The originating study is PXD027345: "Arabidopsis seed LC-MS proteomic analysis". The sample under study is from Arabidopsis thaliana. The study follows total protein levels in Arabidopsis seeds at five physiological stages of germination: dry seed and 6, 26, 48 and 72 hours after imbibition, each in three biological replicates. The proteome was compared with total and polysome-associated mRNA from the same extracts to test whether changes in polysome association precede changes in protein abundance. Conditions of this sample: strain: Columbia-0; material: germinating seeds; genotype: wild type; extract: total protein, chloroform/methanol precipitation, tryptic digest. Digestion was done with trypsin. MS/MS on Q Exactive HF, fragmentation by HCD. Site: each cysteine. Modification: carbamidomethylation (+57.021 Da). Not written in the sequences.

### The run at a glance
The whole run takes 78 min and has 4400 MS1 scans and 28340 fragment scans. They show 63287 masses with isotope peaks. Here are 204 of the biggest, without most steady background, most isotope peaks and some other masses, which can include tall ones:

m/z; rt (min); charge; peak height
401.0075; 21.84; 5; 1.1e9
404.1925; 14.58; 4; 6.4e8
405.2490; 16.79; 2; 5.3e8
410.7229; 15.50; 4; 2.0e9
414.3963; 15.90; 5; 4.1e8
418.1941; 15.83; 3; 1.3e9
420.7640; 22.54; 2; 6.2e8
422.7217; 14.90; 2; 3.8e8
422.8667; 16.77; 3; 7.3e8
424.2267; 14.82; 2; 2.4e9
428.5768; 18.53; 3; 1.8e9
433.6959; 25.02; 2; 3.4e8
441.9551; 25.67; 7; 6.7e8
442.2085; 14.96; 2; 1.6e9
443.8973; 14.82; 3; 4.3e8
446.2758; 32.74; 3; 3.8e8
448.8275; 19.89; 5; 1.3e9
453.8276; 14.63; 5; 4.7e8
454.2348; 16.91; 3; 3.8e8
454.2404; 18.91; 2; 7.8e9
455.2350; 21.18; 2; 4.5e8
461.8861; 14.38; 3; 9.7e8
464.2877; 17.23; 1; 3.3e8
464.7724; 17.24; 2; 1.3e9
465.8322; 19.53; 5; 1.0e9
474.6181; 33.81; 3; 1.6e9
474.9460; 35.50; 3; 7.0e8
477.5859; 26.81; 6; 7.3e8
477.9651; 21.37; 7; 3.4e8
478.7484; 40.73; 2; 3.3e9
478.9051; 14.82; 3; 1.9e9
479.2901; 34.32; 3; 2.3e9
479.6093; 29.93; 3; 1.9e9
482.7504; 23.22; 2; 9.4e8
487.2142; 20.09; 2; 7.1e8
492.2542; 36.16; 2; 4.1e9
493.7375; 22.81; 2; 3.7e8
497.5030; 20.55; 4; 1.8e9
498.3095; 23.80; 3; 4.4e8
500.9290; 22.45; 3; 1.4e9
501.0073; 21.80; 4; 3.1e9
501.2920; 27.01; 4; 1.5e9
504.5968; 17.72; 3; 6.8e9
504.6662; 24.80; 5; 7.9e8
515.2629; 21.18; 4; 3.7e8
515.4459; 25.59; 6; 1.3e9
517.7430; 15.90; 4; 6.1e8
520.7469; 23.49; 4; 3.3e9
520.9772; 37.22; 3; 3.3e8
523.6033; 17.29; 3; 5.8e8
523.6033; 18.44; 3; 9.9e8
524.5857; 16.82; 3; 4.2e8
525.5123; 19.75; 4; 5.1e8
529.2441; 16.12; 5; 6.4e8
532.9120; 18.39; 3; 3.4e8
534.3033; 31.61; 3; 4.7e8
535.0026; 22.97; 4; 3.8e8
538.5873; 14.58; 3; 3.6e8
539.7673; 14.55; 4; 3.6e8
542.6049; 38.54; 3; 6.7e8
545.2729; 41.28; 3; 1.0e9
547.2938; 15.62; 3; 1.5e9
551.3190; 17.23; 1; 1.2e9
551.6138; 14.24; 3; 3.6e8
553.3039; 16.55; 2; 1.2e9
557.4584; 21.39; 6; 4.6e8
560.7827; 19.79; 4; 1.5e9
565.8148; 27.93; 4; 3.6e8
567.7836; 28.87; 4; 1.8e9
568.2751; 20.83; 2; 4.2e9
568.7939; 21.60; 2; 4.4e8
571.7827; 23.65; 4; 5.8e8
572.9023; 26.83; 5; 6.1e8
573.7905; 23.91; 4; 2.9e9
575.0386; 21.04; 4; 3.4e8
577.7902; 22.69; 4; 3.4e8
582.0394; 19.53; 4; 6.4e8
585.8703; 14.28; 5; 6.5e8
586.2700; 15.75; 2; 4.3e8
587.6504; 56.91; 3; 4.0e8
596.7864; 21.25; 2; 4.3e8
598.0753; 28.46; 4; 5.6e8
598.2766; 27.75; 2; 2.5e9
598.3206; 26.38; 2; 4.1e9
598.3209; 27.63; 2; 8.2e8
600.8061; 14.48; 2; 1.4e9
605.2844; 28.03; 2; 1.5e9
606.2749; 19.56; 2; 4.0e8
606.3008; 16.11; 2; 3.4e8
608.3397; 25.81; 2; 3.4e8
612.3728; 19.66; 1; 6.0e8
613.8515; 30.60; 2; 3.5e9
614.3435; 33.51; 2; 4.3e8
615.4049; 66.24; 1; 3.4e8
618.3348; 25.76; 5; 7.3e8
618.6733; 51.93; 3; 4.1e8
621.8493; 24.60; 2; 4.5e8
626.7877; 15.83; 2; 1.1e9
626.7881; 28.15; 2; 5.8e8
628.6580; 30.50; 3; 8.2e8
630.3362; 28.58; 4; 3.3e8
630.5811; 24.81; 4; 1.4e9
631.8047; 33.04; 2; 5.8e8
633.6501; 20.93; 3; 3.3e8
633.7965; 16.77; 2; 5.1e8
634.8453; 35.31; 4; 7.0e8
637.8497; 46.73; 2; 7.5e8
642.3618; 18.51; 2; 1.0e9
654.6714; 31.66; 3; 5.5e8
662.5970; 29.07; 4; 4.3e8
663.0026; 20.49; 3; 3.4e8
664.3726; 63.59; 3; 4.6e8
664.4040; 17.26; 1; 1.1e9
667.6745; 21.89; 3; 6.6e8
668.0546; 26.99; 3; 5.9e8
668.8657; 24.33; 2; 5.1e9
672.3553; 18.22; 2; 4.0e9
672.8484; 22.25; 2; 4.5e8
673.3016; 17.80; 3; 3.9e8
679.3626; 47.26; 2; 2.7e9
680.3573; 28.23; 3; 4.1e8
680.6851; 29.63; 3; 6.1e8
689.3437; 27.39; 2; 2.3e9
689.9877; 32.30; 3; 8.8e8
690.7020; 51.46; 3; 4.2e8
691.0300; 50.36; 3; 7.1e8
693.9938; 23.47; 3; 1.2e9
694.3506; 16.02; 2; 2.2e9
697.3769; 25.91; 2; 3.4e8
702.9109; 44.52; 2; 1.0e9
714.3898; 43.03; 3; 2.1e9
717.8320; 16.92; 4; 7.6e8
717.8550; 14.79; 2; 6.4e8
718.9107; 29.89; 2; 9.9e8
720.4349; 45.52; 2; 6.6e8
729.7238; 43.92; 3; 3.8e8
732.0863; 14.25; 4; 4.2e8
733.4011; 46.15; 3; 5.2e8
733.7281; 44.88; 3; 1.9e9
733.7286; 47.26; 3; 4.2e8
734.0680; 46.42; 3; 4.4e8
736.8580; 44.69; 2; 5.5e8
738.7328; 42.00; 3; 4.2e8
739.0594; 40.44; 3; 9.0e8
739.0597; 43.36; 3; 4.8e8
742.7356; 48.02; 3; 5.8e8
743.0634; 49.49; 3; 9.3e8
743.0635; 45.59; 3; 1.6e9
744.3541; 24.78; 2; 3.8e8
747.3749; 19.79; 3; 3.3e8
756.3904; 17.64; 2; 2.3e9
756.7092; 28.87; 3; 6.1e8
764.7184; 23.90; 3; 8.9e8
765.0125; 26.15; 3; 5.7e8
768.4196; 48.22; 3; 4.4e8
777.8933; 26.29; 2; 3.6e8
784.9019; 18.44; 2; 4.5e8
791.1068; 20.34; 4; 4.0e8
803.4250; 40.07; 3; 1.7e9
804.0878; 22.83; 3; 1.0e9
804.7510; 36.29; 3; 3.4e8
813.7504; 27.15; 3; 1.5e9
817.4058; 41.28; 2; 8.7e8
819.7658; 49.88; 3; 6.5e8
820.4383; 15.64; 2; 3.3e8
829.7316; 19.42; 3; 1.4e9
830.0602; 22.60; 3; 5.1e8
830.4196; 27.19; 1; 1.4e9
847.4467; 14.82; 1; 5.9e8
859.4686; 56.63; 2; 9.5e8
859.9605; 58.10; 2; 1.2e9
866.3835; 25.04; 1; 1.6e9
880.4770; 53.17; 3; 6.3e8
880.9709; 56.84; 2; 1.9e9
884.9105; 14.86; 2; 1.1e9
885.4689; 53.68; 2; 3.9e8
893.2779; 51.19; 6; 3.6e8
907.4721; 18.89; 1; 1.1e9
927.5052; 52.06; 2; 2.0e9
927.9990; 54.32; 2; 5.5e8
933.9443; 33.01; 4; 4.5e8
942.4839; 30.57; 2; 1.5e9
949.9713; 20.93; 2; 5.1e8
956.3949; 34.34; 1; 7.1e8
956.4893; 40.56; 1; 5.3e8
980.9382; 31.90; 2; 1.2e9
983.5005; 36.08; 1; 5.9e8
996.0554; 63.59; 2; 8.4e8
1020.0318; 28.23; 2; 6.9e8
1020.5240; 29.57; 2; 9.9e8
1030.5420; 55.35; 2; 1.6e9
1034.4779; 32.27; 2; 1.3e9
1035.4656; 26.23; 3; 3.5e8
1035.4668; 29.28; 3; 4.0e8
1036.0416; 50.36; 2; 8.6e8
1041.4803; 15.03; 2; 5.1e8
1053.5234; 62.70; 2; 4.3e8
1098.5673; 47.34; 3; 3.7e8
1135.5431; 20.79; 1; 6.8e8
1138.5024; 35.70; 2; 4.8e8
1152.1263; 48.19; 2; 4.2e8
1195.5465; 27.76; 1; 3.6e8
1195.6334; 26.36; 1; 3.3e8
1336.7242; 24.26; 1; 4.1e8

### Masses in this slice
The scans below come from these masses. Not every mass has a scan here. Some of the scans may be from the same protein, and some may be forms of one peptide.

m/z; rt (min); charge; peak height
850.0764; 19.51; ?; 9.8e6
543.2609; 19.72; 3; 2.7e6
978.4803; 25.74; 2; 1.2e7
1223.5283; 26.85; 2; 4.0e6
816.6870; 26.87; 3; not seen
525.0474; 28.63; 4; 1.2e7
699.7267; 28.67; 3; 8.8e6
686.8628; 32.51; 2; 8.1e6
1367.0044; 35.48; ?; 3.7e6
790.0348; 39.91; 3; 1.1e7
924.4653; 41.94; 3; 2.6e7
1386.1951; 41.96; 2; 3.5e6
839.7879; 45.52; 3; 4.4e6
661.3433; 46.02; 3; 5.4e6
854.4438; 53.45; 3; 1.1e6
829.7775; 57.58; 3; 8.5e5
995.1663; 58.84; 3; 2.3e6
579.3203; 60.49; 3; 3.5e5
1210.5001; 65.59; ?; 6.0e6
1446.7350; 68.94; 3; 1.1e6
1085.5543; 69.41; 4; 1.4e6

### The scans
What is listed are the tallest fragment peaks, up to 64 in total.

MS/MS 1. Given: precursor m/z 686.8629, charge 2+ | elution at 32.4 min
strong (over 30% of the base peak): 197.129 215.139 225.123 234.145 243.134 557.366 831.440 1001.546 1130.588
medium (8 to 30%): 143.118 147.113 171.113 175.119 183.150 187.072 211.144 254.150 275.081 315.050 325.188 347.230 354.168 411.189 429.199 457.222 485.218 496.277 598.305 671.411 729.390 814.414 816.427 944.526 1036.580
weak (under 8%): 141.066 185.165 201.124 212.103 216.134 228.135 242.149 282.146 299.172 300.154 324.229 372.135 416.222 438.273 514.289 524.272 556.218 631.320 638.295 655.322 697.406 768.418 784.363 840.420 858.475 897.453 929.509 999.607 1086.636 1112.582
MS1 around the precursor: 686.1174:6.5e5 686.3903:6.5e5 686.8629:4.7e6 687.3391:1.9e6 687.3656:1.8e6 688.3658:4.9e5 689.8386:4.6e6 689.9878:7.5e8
What each peak is: 147.113 -> y1 +K; 234.145 -> y2 +S; 347.230 -> y3 +I; 557.366 -> y5 +PI; 671.411 -> y6 +N; 831.440 -> y7 +C; 416.222 -> y7 2+; 944.526 -> y8 +I; 1001.546 -> y9 +G; 1130.588 -> y10 +E; 243.134 -> b2 +EL; 429.199 -> b4 +EG; 216.134 -> y2-H2O; 814.414 -> y7-NH3; 1112.582 -> y10-H2O; 225.123 -> b2-H2O; 354.168 -> b3-H2O; 411.189 -> b4-H2O; 524.272 -> b5-H2O; 215.139 -> a2; 143.118 -> int. GI-CO; 171.113 -> int. GI; 183.150 -> int. PI-CO; 187.072 -> int. EG; 201.124 -> int. IS; 211.144 -> int. PI; 212.103 -> int. NP; 275.081 -> int. CN; 282.146 -> int. LEG-H2O; 300.154 -> int. LEG; 324.229 -> int. PII; 325.188 -> int. NPI; 372.135 -> int. CNP; 438.273 -> int. NPII; 485.218 -> int. ICNP
Best match: ELEGICNPIISK
Estimated probability: 99%
Could also be: n/a

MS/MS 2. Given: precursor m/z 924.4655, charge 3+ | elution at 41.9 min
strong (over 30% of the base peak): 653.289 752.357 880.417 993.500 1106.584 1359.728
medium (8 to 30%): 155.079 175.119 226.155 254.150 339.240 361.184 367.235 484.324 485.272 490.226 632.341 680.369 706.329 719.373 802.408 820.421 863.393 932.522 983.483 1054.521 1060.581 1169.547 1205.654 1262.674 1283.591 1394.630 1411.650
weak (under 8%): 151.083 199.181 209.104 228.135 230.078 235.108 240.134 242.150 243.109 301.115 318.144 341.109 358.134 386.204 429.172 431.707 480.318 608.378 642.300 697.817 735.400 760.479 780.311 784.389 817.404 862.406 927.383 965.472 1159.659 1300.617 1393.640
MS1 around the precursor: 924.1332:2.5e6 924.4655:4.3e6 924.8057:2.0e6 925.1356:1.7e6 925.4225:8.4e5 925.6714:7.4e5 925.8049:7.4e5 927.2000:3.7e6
What each peak is: 175.119 -> y1 +R; 361.184 -> y3 +GE; 490.226 -> y4 +E; 653.289 -> y5 +Y; 752.357 -> y6 +V; 880.417 -> y7 +Q; 993.500 -> y8 +I; 1106.584 -> y9 +L; 1205.654 -> y10 +V; 1262.674 -> y11 +G; 1359.728 -> y12 +P; 680.369 -> y12 2+; 386.204 -> b3 +KEQ; 485.272 -> b4 +V; 632.341 -> b5 +F; 719.373 -> b6 +S; 820.421 -> b7 +T; 983.483 -> b8 +Y; 1054.521 -> b9 +A; 1169.547 -> b10 +D; 1283.591 -> b11 +N; 642.300 -> b11 2+; 1411.650 -> b12 +Q; 706.329 -> b12 2+; 318.144 -> y5-H2O 2+; 862.406 -> y7-H2O; 863.393 -> y7-NH3; 431.707 -> y7-H2O 2+; 240.134 -> b2-H2O; 802.408 -> b7-H2O; 965.472 -> b8-H2O; 1393.640 -> b12-H2O; 1394.630 -> b12-NH3; 697.817 -> b12-NH3 2+; 228.135 -> int. QV; 230.078 -> int. DN; 235.108 -> int. FS; 242.150 -> int. IQ; 243.109 -> int. NQ; 254.150 -> int. PGV; 301.115 -> int. ADN; 358.134 -> int. DNQ; 367.235 -> int. PGVL; 429.172 -> int. ADNQ; 480.318 -> int. PGVLI; 608.378 -> int. PGVLIQ
Best match: KEQVFSTYADNQPGVLIQVYEGER selected as M+1
Estimated probability: 99%
Could also be: n/a

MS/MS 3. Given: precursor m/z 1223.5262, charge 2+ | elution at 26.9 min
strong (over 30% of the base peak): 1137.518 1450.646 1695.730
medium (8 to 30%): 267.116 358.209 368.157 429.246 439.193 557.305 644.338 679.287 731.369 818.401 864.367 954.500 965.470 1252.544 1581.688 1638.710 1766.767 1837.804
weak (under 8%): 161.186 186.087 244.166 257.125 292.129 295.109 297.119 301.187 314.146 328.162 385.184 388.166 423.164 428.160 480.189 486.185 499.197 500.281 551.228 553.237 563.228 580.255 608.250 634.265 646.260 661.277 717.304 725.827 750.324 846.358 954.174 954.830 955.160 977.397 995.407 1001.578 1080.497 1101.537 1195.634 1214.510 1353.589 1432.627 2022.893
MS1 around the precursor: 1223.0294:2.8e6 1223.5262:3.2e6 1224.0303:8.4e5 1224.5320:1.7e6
What each peak is: 244.166 -> y2 +PK; 301.187 -> y3 +G; 358.209 -> y4 +G; 429.246 -> y5 +A; 500.281 -> y6 +A; 557.305 -> y7 +G; 644.338 -> y8 +S; 731.369 -> y9 +S; 818.401 -> y10 +S; 965.470 -> y11 +F; 1080.497 -> y12 +D; 1137.518 -> y13 +G; 1252.544 -> y14 +D; 1353.589 -> y15 +T; 1450.646 -> y16 +P; 725.827 -> y16 2+; 1581.688 -> y17 +M; 1638.710 -> y18 +G; 1695.730 -> y19 +G; 1766.767 -> y20 +A; 1837.804 -> y21 +A; 2022.893 -> y24 +GGA; 295.109 -> b2 +MY; 480.189 -> b4 +QG; 608.250 -> b6 +GA; 679.287 -> b7 +A; 750.324 -> b8 +A; 864.367 -> b10 +GG; 995.407 -> b11 +M; 1432.627 -> y16-H2O; 661.277 -> b7-H2O; 846.358 -> b10-H2O; 977.397 -> b11-H2O; 267.116 -> a2; 580.255 -> a6; 1214.510 -> parent-NH3 2+; 186.087 -> int. QG; 257.125 -> int. GGAA; 292.129 -> int. YQ; 314.146 -> int. QGGA; 486.185 -> int. PTDGD
Best match: MYQGGAAAGGMPTDGDFSSSGAAGGPK selected as M+1
Estimated probability: 99%
Could also be: n/a

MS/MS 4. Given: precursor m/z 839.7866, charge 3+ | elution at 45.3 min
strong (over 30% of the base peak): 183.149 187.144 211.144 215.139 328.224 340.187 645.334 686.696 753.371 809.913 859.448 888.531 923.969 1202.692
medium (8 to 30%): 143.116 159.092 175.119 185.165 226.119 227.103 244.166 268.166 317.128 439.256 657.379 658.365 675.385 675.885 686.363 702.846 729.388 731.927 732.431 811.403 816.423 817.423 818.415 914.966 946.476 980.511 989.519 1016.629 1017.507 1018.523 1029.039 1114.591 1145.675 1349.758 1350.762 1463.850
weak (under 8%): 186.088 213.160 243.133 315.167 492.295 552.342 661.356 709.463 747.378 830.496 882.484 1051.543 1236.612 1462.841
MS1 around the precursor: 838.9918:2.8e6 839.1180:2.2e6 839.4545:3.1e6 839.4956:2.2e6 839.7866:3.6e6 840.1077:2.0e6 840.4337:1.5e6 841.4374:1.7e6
What each peak is: 244.166 -> y2 +PK; 709.463 -> y7; 747.378 -> b7; 818.415 -> b8 +A; 946.476 -> b9 +Q; 1017.507 -> b10 +A; 1114.591 -> y22-H2O 2+; 989.519 -> a10
Best match: IRGYADAAQAPELFTTTPALAIPK selected as M+2
Estimated probability: 40%
Could also be: n/a

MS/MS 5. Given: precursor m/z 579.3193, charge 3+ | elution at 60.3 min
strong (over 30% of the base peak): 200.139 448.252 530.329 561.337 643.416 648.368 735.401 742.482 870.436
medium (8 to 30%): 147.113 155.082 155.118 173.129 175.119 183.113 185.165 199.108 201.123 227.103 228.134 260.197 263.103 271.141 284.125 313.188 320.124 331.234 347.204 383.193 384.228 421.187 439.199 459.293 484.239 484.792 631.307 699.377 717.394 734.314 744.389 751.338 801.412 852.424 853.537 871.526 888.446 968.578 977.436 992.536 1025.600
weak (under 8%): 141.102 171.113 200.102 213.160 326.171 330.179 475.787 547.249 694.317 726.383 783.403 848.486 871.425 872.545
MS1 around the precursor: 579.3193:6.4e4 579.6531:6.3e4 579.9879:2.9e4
What each peak is: 175.119 -> y1 +R; 347.204 -> y3 +AT; 448.252 -> y4 +T; 561.337 -> y5 +L; 648.368 -> y6 +S; 735.401 -> y7 +S; 848.486 -> y8 +L; 992.536 -> y10 +GS; 199.108 -> b2 +TP; 484.239 -> b5 +IGD; 631.307 -> b6 +F; 744.389 -> b7 +L; 801.412 -> b8 +G; 888.446 -> b9 +S; 330.179 -> y3-NH3; 717.394 -> y7-H2O; 726.383 -> b7-H2O; 783.403 -> b8-H2O; 870.436 -> b9-H2O; 171.113 -> a2; 320.124 -> int. GDF; 383.193 -> int. PIGD
Best match: TPIGDFLGSLSSLTATR
Estimated probability: 90%
Could also be: n/a

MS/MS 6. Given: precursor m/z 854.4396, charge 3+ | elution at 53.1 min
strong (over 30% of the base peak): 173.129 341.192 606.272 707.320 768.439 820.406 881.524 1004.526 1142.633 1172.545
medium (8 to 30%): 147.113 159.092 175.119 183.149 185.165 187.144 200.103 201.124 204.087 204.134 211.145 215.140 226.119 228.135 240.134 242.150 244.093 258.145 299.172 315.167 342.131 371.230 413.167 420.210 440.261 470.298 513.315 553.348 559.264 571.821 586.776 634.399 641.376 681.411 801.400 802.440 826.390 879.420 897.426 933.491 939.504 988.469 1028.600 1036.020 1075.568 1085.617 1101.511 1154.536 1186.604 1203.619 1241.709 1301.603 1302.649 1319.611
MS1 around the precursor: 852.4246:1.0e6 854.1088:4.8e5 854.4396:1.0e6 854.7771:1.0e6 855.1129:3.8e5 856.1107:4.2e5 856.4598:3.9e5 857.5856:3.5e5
What each peak is: 147.113 -> y1 +K; 420.210 -> y4 +GSE; 606.272 -> y6 +GE; 707.320 -> y7 +T; 820.406 -> y8 +L; 933.491 -> y9 +I; 1004.526 -> y10 +A; 1075.568 -> y11 +A; 1203.619 -> y12 +Q; 201.124 -> b2 +SI; 315.167 -> b3 +N; 826.390 -> b8; 897.426 -> b9 +A; 258.145 -> y2-H2O; 1186.604 -> y12-NH3; 879.420 -> b9-H2O; 173.129 -> a2; 200.103 -> int. GAA; 242.150 -> int. AVA; 244.093 -> int. GEG; 299.172 -> int. AVQ; 342.131 -> int. PDE; 413.167 -> int. PDEA
Best match: SINPDEAVAYGAAVQAAILTGEGSEK
Estimated probability: 90%
Could also be: n/a

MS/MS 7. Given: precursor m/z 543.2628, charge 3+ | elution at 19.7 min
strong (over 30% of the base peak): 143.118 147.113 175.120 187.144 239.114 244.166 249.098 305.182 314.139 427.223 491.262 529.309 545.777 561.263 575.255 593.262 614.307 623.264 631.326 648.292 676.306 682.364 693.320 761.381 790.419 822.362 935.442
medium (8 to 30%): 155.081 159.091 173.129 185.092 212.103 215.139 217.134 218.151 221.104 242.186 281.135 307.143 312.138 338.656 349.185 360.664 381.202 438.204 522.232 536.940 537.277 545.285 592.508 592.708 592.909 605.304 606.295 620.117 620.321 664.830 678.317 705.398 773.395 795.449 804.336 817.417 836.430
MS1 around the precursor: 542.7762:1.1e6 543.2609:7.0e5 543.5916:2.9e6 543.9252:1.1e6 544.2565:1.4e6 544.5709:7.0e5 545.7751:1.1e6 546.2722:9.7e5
What each peak is: 175.120 -> y1 +R; 349.185 -> y3 +SS; 561.263 -> y5 +PD; 281.135 -> y5 2+; 648.292 -> y6 +S; 761.381 -> y7 +L; 623.264 -> b5; 312.138 -> b5 2+; 360.664 -> b6 2+ +P
Best match: SHHFNPFLSPDSSR
Estimated probability: 99%
Could also be: n/a

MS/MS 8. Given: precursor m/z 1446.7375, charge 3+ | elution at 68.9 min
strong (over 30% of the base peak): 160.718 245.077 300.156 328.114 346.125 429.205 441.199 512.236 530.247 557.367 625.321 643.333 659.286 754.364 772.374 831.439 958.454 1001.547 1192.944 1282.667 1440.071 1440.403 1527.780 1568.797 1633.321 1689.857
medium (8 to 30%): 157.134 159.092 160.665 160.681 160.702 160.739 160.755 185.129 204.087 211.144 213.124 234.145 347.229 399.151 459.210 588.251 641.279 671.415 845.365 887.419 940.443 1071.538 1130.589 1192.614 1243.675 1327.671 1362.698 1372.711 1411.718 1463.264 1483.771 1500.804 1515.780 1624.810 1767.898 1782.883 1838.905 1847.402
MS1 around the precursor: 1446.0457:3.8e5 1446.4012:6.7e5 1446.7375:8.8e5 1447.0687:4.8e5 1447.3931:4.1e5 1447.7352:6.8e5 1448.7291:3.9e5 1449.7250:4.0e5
What each peak is: 234.145 -> y2 +SK; 347.229 -> y3 +I; 557.367 -> y5 +PI; 671.415 -> y6 +N; 831.439 -> y7 +C; 1001.547 -> y9 +GI; 1130.589 -> y10 +E; 1243.675 -> y11 +L; 1372.711 -> y12 +E; 1500.804 -> y13 +K; 1362.698 -> y23 2+; 1568.797 -> y27 2+; 1633.321 -> y28 2+ +E; 1689.857 -> y29 2+ +I; 185.129 -> b2 +AI; 300.156 -> b3 +D; 530.247 -> b5 +ET; 643.333 -> b6 +I; 772.374 -> b7 +E; 958.454 -> b8 +W; 1071.538 -> b9 +I; 1624.810 -> y28-NH3 2+; 1838.905 -> y31-NH3 2+; 512.236 -> b5-H2O; 625.321 -> b6-H2O; 754.364 -> b7-H2O; 940.443 -> b8-H2O; 157.134 -> a2; 211.144 -> int. PI; 245.077 -> int. DE; 328.114 -> int. DET-H2O; 346.125 -> int. DET; 459.210 -> int. IDET; 159.092 -> imm. W
Best match: AIDETIEWIEGNQLAEVDEFEYKLKELEGICNPIISK selected as M+2
Estimated probability: 99%
Could also be: n/a

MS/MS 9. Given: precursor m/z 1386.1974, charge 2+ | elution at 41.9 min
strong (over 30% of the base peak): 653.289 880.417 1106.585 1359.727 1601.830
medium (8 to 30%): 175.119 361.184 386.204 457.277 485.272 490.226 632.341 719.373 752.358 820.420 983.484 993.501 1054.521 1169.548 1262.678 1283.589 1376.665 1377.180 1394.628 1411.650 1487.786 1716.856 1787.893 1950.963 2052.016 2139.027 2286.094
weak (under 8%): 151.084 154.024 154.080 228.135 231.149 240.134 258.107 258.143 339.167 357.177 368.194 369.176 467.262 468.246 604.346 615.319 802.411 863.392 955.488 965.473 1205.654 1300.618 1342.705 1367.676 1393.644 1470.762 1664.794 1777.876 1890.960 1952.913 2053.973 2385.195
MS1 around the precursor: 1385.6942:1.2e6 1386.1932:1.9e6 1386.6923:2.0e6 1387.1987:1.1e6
What each peak is: 175.119 -> y1 +R; 361.184 -> y3 +GE; 490.226 -> y4 +E; 653.289 -> y5 +Y; 752.358 -> y6 +V; 880.417 -> y7 +Q; 993.501 -> y8 +I; 1106.585 -> y9 +L; 1205.654 -> y10 +V; 1262.678 -> y11 +G; 1359.727 -> y12 +P; 1487.786 -> y13 +Q; 1601.830 -> y14 +N; 1716.856 -> y15 +D; 1787.893 -> y16 +A; 1950.963 -> y17 +Y; 2052.016 -> y18 +T; 2139.027 -> y19 +S; 2286.094 -> y20 +F; 258.143 -> b2 +KE; 386.204 -> b3 +Q; 485.272 -> b4 +V; 632.341 -> b5 +F; 719.373 -> b6 +S; 820.420 -> b7 +T; 983.484 -> b8 +Y; 1054.521 -> b9 +A; 1169.548 -> b10 +D; 1283.589 -> b11 +N; 1411.650 -> b12 +Q; 1664.794 -> b15 +PGV; 1777.876 -> b16 +L; 1890.960 -> b17 +I; 863.392 -> y7-NH3; 1342.705 -> y12-NH3; 1470.762 -> y13-NH3; 240.134 -> b2-H2O; 368.194 -> b3-H2O; 369.176 -> b3-NH3; 467.262 -> b4-H2O; 468.246 -> b4-NH3; 615.319 -> b5-NH3; 802.411 -> b7-H2O; 965.473 -> b8-H2O; 1393.644 -> b12-H2O; 1394.628 -> b12-NH3; 457.277 -> a4; 604.346 -> a5; 955.488 -> a8; 1377.180 -> parent-NH3 2+; 228.135 -> int. QV; 258.107 -> int. EQ; 339.167 -> int. EQV-H2O; 357.177 -> int. EQV
Best match: KEQVFSTYADNQPGVLIQVYEGER selected as M+1
Estimated probability: 99%
Could also be: n/a

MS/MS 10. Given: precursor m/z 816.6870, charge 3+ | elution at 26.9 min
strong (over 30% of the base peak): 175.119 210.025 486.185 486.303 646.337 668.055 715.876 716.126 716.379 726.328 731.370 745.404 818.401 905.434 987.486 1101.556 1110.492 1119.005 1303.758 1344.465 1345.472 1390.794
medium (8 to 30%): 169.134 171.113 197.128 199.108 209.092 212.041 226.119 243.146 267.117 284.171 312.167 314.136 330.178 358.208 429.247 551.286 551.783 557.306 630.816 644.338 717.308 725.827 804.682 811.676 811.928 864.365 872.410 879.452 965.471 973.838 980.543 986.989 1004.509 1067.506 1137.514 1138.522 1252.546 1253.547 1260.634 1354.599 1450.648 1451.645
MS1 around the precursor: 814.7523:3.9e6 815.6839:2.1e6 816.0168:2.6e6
What each peak is: 358.208 -> y4; 429.247 -> y5 +A; 557.306 -> y7 +GA; 644.338 -> y8 +S; 731.370 -> y9 +S; 818.401 -> y10 +S; 965.471 -> y11 +F; 1137.514 -> y13 +GD; 1252.546 -> y14 +D; 1450.648 -> y16 +PT; 725.827 -> y16 2+; 864.365 -> b10; 717.308 -> y16-NH3 2+; 267.117 -> a2; 726.328 -> y16 2+ isotope; 1138.522 -> y13 isotope; 1253.547 -> y14 isotope; 1451.645 -> y16 isotope
Best match: MYQGGAAAGGMPTDGDFSSSGAAGGPK selected as M+3
Estimated probability: 85%
Could also be: n/a

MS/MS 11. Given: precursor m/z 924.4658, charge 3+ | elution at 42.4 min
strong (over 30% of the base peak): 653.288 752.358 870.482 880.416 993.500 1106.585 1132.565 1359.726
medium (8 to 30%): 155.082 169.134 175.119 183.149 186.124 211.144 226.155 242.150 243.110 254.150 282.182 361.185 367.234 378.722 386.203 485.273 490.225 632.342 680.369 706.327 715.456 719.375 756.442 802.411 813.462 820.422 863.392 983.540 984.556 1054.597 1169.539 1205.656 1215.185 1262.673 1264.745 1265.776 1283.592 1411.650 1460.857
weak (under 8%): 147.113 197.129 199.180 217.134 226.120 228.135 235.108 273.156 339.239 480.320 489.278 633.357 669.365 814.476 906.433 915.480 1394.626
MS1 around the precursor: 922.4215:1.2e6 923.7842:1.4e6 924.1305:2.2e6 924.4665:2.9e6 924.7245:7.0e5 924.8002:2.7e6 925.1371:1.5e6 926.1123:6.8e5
What each peak is: 175.119 -> y1 +R; 361.185 -> y3 +GE; 490.225 -> y4 +E; 653.288 -> y5 +Y; 752.358 -> y6 +V; 880.416 -> y7 +Q; 993.500 -> y8 +I; 1106.585 -> y9 +L; 1205.656 -> y10 +V; 1262.673 -> y11 +G; 1359.726 -> y12 +P; 680.369 -> y12 2+; 386.203 -> b3 +KEQ; 485.273 -> b4 +V; 632.342 -> b5 +F; 719.375 -> b6 +S; 820.422 -> b7 +T; 1169.539 -> b10 +YAD; 1283.592 -> b11 +N; 1411.650 -> b12 +Q; 706.327 -> b12 2+; 863.392 -> y7-NH3; 802.411 -> b7-H2O; 1394.626 -> b12-NH3; 1132.565 -> b20-NH3 2+; 155.082 -> int. PG; 226.120 -> int. QP; 228.135 -> int. QV; 235.108 -> int. FS; 242.150 -> int. IQ; 243.110 -> int. NQ; 254.150 -> int. PGV; 367.234 -> int. PGVL; 480.320 -> int. PGVLI
Best match: KEQVFSTYADNQPGVLIQVYEGER selected as M+1
Estimated probability: 99%
Could also be: n/a

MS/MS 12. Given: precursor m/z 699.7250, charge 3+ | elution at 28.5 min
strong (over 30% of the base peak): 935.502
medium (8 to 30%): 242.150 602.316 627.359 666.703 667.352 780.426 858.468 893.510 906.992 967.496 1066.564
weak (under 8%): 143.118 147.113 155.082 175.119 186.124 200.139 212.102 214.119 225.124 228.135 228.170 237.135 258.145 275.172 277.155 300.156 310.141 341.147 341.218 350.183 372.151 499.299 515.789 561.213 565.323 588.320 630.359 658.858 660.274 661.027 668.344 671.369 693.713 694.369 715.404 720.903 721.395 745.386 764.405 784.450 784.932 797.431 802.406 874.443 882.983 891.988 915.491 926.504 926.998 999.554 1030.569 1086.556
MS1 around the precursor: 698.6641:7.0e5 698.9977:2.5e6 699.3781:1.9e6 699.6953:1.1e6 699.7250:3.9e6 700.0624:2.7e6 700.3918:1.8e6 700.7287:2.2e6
What each peak is: 175.119 -> y1 +R; 780.426 -> y6; 893.510 -> y7 +L; 1030.569 -> y8 +H; 515.789 -> y8 2+; 565.323 -> y9 2+ +V; 499.299 -> b4; 627.359 -> b5 +Q; 967.496 -> b8 +PQD; 1066.564 -> b9 +V; 602.316 -> b10 2+ +H; 658.858 -> b11 2+ +L; 715.404 -> b12 2+ +I; 341.147 -> int. PQD
Best match: RTQIQPQDVHLIYVTER selected as M+1
Estimated probability: 90%
Could also be: n/a

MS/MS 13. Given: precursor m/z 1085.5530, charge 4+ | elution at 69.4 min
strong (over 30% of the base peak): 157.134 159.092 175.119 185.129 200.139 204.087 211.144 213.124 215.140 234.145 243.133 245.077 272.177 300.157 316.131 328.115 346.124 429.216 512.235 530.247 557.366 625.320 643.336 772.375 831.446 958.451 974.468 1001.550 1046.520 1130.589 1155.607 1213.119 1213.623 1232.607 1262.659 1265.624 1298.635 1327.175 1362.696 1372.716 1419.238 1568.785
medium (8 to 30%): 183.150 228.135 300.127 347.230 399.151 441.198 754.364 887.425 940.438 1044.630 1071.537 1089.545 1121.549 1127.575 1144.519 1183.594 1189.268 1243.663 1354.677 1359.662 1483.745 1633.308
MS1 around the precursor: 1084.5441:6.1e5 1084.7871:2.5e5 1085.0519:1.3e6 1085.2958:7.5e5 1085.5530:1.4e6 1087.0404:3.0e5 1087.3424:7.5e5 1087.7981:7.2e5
What each peak is: 234.145 -> y2 +SK; 347.230 -> y3 +I; 557.366 -> y5 +PI; 831.446 -> y7 +CN; 1001.550 -> y9 +GI; 1130.589 -> y10 +E; 1243.663 -> y11 +L; 1372.716 -> y12 +E; 1155.607 -> y19 2+; 1213.119 -> y20 2+ +D; 1262.659 -> y21 2+ +V; 1327.175 -> y22 2+ +E; 1362.696 -> y23 2+ +A; 1419.238 -> y24 2+ +L; 1568.785 -> y27 2+ +GNQ; 1633.308 -> y28 2+ +E; 185.129 -> b2 +AI; 300.157 -> b3 +D; 530.247 -> b5 +ET; 643.336 -> b6 +I; 772.375 -> b7 +E; 958.451 -> b8 +W; 1071.537 -> b9 +I; 512.235 -> b5-H2O; 625.320 -> b6-H2O; 754.364 -> b7-H2O; 940.438 -> b8-H2O; 157.134 -> a2; 183.150 -> int. PI-CO; 211.144 -> int. PI; 215.140 -> int. TI; 243.133 -> int. IE; 245.077 -> int. DE; 316.131 -> int. EW; 328.115 -> int. DET-H2O; 346.124 -> int. DET; 429.216 -> int. IEW; 159.092 -> imm. W; 1213.623 -> y20 2+ isotope
Best match: AIDETIEWIEGNQLAEVDEFEYKLKELEGICNPIISK selected as M+3
Estimated probability: 95%
Could also be: n/a

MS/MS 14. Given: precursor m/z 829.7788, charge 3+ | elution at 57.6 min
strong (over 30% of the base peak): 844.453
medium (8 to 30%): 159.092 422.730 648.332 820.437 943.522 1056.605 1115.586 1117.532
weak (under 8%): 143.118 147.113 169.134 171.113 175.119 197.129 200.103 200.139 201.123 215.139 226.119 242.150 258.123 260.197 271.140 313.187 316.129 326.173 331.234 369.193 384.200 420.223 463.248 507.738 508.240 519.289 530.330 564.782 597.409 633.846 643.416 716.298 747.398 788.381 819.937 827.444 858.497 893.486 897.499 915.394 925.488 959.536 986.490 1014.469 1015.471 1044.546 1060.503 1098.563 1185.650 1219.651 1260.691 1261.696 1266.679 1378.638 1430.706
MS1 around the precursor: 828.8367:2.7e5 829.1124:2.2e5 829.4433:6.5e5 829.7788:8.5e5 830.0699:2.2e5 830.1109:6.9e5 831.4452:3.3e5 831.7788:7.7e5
What each peak is: 175.119 -> y1 +R; 420.223 -> y4 +STG; 519.289 -> y5 +V; 648.332 -> y6 +E; 747.398 -> y7 +V; 844.453 -> y8 +P; 422.730 -> y8 2+; 943.522 -> y9 +V; 1056.605 -> y10 +I; 1185.650 -> y11 +E; 171.113 -> b2 +GI; 242.150 -> b3 +A; 313.187 -> b4 +A; 1044.546 -> b10; 1115.586 -> b11 +A; 1430.706 -> b13 +WE; 1098.563 -> b11-NH3; 143.118 -> a2; 169.134 -> int. VP-CO; 197.129 -> int. VP; 200.103 -> int. AQ; 258.123 -> int. AW; 271.140 -> int. AAQ; 316.129 -> int. WE; 326.173 -> int. PVE; 159.092 -> imm. W
Best match: GIAAQNTQLFAWEIVPVEVSTGR selected as M+1
Estimated probability: 99%
Could also be: n/a

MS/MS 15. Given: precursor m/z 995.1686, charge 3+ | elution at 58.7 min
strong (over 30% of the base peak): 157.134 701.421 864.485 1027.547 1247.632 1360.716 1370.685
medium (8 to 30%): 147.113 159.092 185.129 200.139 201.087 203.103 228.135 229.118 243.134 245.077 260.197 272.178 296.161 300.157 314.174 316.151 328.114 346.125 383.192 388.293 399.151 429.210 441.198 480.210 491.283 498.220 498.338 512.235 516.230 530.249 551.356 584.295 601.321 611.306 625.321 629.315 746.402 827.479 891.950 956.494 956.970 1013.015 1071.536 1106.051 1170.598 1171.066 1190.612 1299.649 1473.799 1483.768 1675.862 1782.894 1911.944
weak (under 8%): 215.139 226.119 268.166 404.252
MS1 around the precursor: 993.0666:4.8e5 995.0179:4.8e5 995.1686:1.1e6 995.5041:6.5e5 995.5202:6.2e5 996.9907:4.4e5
What each peak is: 147.113 -> y1 +K; 260.197 -> y2 +L; 388.293 -> y3 +K; 551.356 -> y4 +Y; 1170.598 -> y9; 1299.649 -> y10 +E; 1370.685 -> y11 +A; 1483.768 -> y12 +L; 1782.894 -> y15 +GNQ; 891.950 -> y15 2+; 1013.015 -> y17 2+ +IE; 1106.051 -> y18 2+ +W; 185.129 -> b2 +AI; 300.157 -> b3 +D; 530.249 -> b5 +ET; 1071.536 -> b9; 1911.944 -> b17; 512.235 -> b5-H2O; 625.321 -> b6-H2O; 157.134 -> a2; 296.161 -> int. LAE-H2O; 314.174 -> int. LAE; 328.114 -> int. DET-H2O; 346.125 -> int. DET; 159.092 -> imm. W
Best match: AIDETIEWIEGNQLAEVDEFEYKLK selected as M+1
Estimated probability: 99%
Could also be: n/a

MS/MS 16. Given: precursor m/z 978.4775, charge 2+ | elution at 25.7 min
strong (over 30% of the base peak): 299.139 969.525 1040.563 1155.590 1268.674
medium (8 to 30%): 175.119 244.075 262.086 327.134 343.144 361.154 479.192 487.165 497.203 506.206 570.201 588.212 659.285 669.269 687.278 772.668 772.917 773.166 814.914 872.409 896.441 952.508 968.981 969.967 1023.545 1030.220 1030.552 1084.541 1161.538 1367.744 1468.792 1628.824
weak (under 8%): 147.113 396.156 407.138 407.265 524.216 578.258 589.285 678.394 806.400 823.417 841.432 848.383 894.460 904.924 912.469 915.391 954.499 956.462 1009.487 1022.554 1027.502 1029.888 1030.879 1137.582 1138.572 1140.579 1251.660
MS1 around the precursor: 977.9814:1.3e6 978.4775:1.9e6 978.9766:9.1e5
What each peak is: 147.113 -> y1 +K; 407.265 -> y3 +FI; 678.394 -> y5 +RD; 969.525 -> y8 +PGH; 1040.563 -> y9 +A; 1155.590 -> y10 +D; 1268.674 -> y11 +I; 1367.744 -> y12 +V; 1468.792 -> y13 +T; 1628.824 -> y14 +C; 814.914 -> y14 2+; 896.441 -> y15 2+ +Y; 327.134 -> b2 +YY; 487.165 -> b3 +C; 588.212 -> b4 +T; 687.278 -> b5 +V; 915.391 -> b7 +ID; 848.383 -> b14 2+; 904.924 -> b15 2+ +I; 952.508 -> y8-NH3; 1022.554 -> y9-H2O; 1023.545 -> y9-NH3; 1137.582 -> y10-H2O; 1138.572 -> y10-NH3; 806.400 -> y14-NH3 2+; 570.201 -> b4-H2O; 669.269 -> b5-H2O; 299.139 -> a2; 659.285 -> a5; 968.981 -> parent-H2O 2+; 244.075 -> int. CT-H2O; 262.086 -> int. CT; 343.144 -> int. CTV-H2O; 361.154 -> int. CTV; 524.216 -> int. YCTV
Best match: YYCTVIDAPGHRDFIK selected as M+1
Estimated probability: 90%
Could also be: n/a

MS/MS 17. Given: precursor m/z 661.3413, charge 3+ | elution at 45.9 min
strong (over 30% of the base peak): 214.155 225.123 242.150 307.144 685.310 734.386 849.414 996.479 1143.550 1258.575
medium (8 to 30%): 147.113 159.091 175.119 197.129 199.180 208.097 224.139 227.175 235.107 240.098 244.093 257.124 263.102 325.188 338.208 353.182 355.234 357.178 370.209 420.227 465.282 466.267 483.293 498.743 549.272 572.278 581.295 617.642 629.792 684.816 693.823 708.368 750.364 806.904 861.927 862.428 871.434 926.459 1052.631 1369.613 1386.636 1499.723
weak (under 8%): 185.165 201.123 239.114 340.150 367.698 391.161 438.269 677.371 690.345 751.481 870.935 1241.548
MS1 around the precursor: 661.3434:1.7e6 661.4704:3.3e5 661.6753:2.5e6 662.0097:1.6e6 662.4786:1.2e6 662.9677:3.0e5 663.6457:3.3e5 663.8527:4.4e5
What each peak is: 147.113 -> y1 +K; 307.144 -> y2 +C; 420.227 -> y3 +L; 549.272 -> y4 +E; 677.371 -> y5 +K; 734.386 -> y6 +G; 367.698 -> y6 2+; 849.414 -> y7 +N[+0.9840]; 996.479 -> y8 +F; 498.743 -> y8 2+; 1143.550 -> y9 +F; 572.278 -> y9 2+; 1258.575 -> y10 +D; 629.792 -> y10 2+; 1386.636 -> y11 +Q; 693.823 -> y11 2+; 1499.723 -> y12 +L; 750.364 -> y12 2+; 806.904 -> y13 2+ +L; 870.935 -> y14 2+ +Q; 242.150 -> b2 +IQ; 370.209 -> b3 +Q; 483.293 -> b4 +L; 1241.548 -> y10-NH3; 1369.613 -> y11-NH3; 684.816 -> y11-H2O 2+; 685.310 -> y11-NH3 2+; 861.927 -> y14-H2O 2+; 862.428 -> y14-NH3 2+; 926.459 -> y15-NH3 2+; 224.139 -> b2-H2O; 225.123 -> b2-NH3; 353.182 -> b3-NH3; 465.282 -> b4-H2O; 466.267 -> b4-NH3; 708.368 -> b12-H2O 2+; 214.155 -> a2; 199.180 -> int. LL-CO; 227.175 -> int. LL; 235.107 -> int. DF-CO; 244.093 -> int. QD; 257.124 -> int. QQ; 263.102 -> int. DF; 355.234 -> int. QLL; 357.178 -> int. LQD; 391.161 -> int. QDF; 871.434 -> y14 2+ isotope
Best match: IQQLLQDFFN[+0.9840]GKELCK
Estimated probability: 99%
Could also be: n/a

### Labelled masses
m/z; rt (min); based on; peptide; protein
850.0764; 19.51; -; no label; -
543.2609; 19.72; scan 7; SHHFNPFLSPDSSR; hypothetical protein (A0A178WNC1)
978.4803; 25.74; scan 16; YYCTVIDAPGHRDFIK selected as M+1; A1
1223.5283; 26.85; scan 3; MYQGGAAAGGMPTDGDFSSSGAAGGPK selected as M+1; HSP70-5
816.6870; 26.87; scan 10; MYQGGAAAGGMPTDGDFSSSGAAGGPK selected as M+3; HSP70-5
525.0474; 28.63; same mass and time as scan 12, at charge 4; RTQIQPQDVHLIYVTER selected as M+1; hypothetical protein (A0A178WNC1)
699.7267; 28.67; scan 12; RTQIQPQDVHLIYVTER selected as M+1; hypothetical protein (A0A178WNC1)
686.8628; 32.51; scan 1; ELEGICNPIISK; HSP70-5
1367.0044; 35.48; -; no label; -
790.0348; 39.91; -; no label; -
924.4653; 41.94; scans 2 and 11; KEQVFSTYADNQPGVLIQVYEGER selected as M+1; HSP70-5
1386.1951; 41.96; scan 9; KEQVFSTYADNQPGVLIQVYEGER selected as M+1; HSP70-5
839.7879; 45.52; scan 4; IRGYADAAQAPELFTTTPALAIPK selected as M+2 (only a guess); ACCT1, if the peptide is right
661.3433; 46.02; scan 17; IQQLLQDFFN[+0.9840]GKELCK; HSP70-5
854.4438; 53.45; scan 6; SINPDEAVAYGAAVQAAILTGEGSEK; HSP70-5
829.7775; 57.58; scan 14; GIAAQNTQLFAWEIVPVEVSTGR selected as M+1; ACCT1
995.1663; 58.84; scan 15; AIDETIEWIEGNQLAEVDEFEYKLK selected as M+1; HSP70-5
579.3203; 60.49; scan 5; TPIGDFLGSLSSLTATR; ACCT1
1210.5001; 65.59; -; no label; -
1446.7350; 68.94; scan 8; AIDETIEWIEGNQLAEVDEFEYKLKELEGICNPIISK selected as M+2; HSP70-5
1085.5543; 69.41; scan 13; AIDETIEWIEGNQLAEVDEFEYKLKELEGICNPIISK selected as M+3; HSP70-5

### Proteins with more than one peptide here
- Scans 1, 2, 3, 6, 8, 9, 10, 11, 13, 15 and 17: 7 peptides of Heat shock 70 kDa protein 5 (HSP70-5, Q9S9N1). These scans cover residues 351-392, 429-452 and 578-641 of its 646 residues.
- Scans 5 and 14: 2 peptides of Acetyl-CoA acetyltransferase 1 (ACCT1, Q9FIK7). These scans cover residues 23-39 and 197-219 of its 415 residues. Scan 4 may belong here too.
- Scans 7 and 12: 2 peptides of hypothetical protein (At1g21670, A0A178WNC1). These scans cover residues 92-108 and 350-363 of its 703 residues.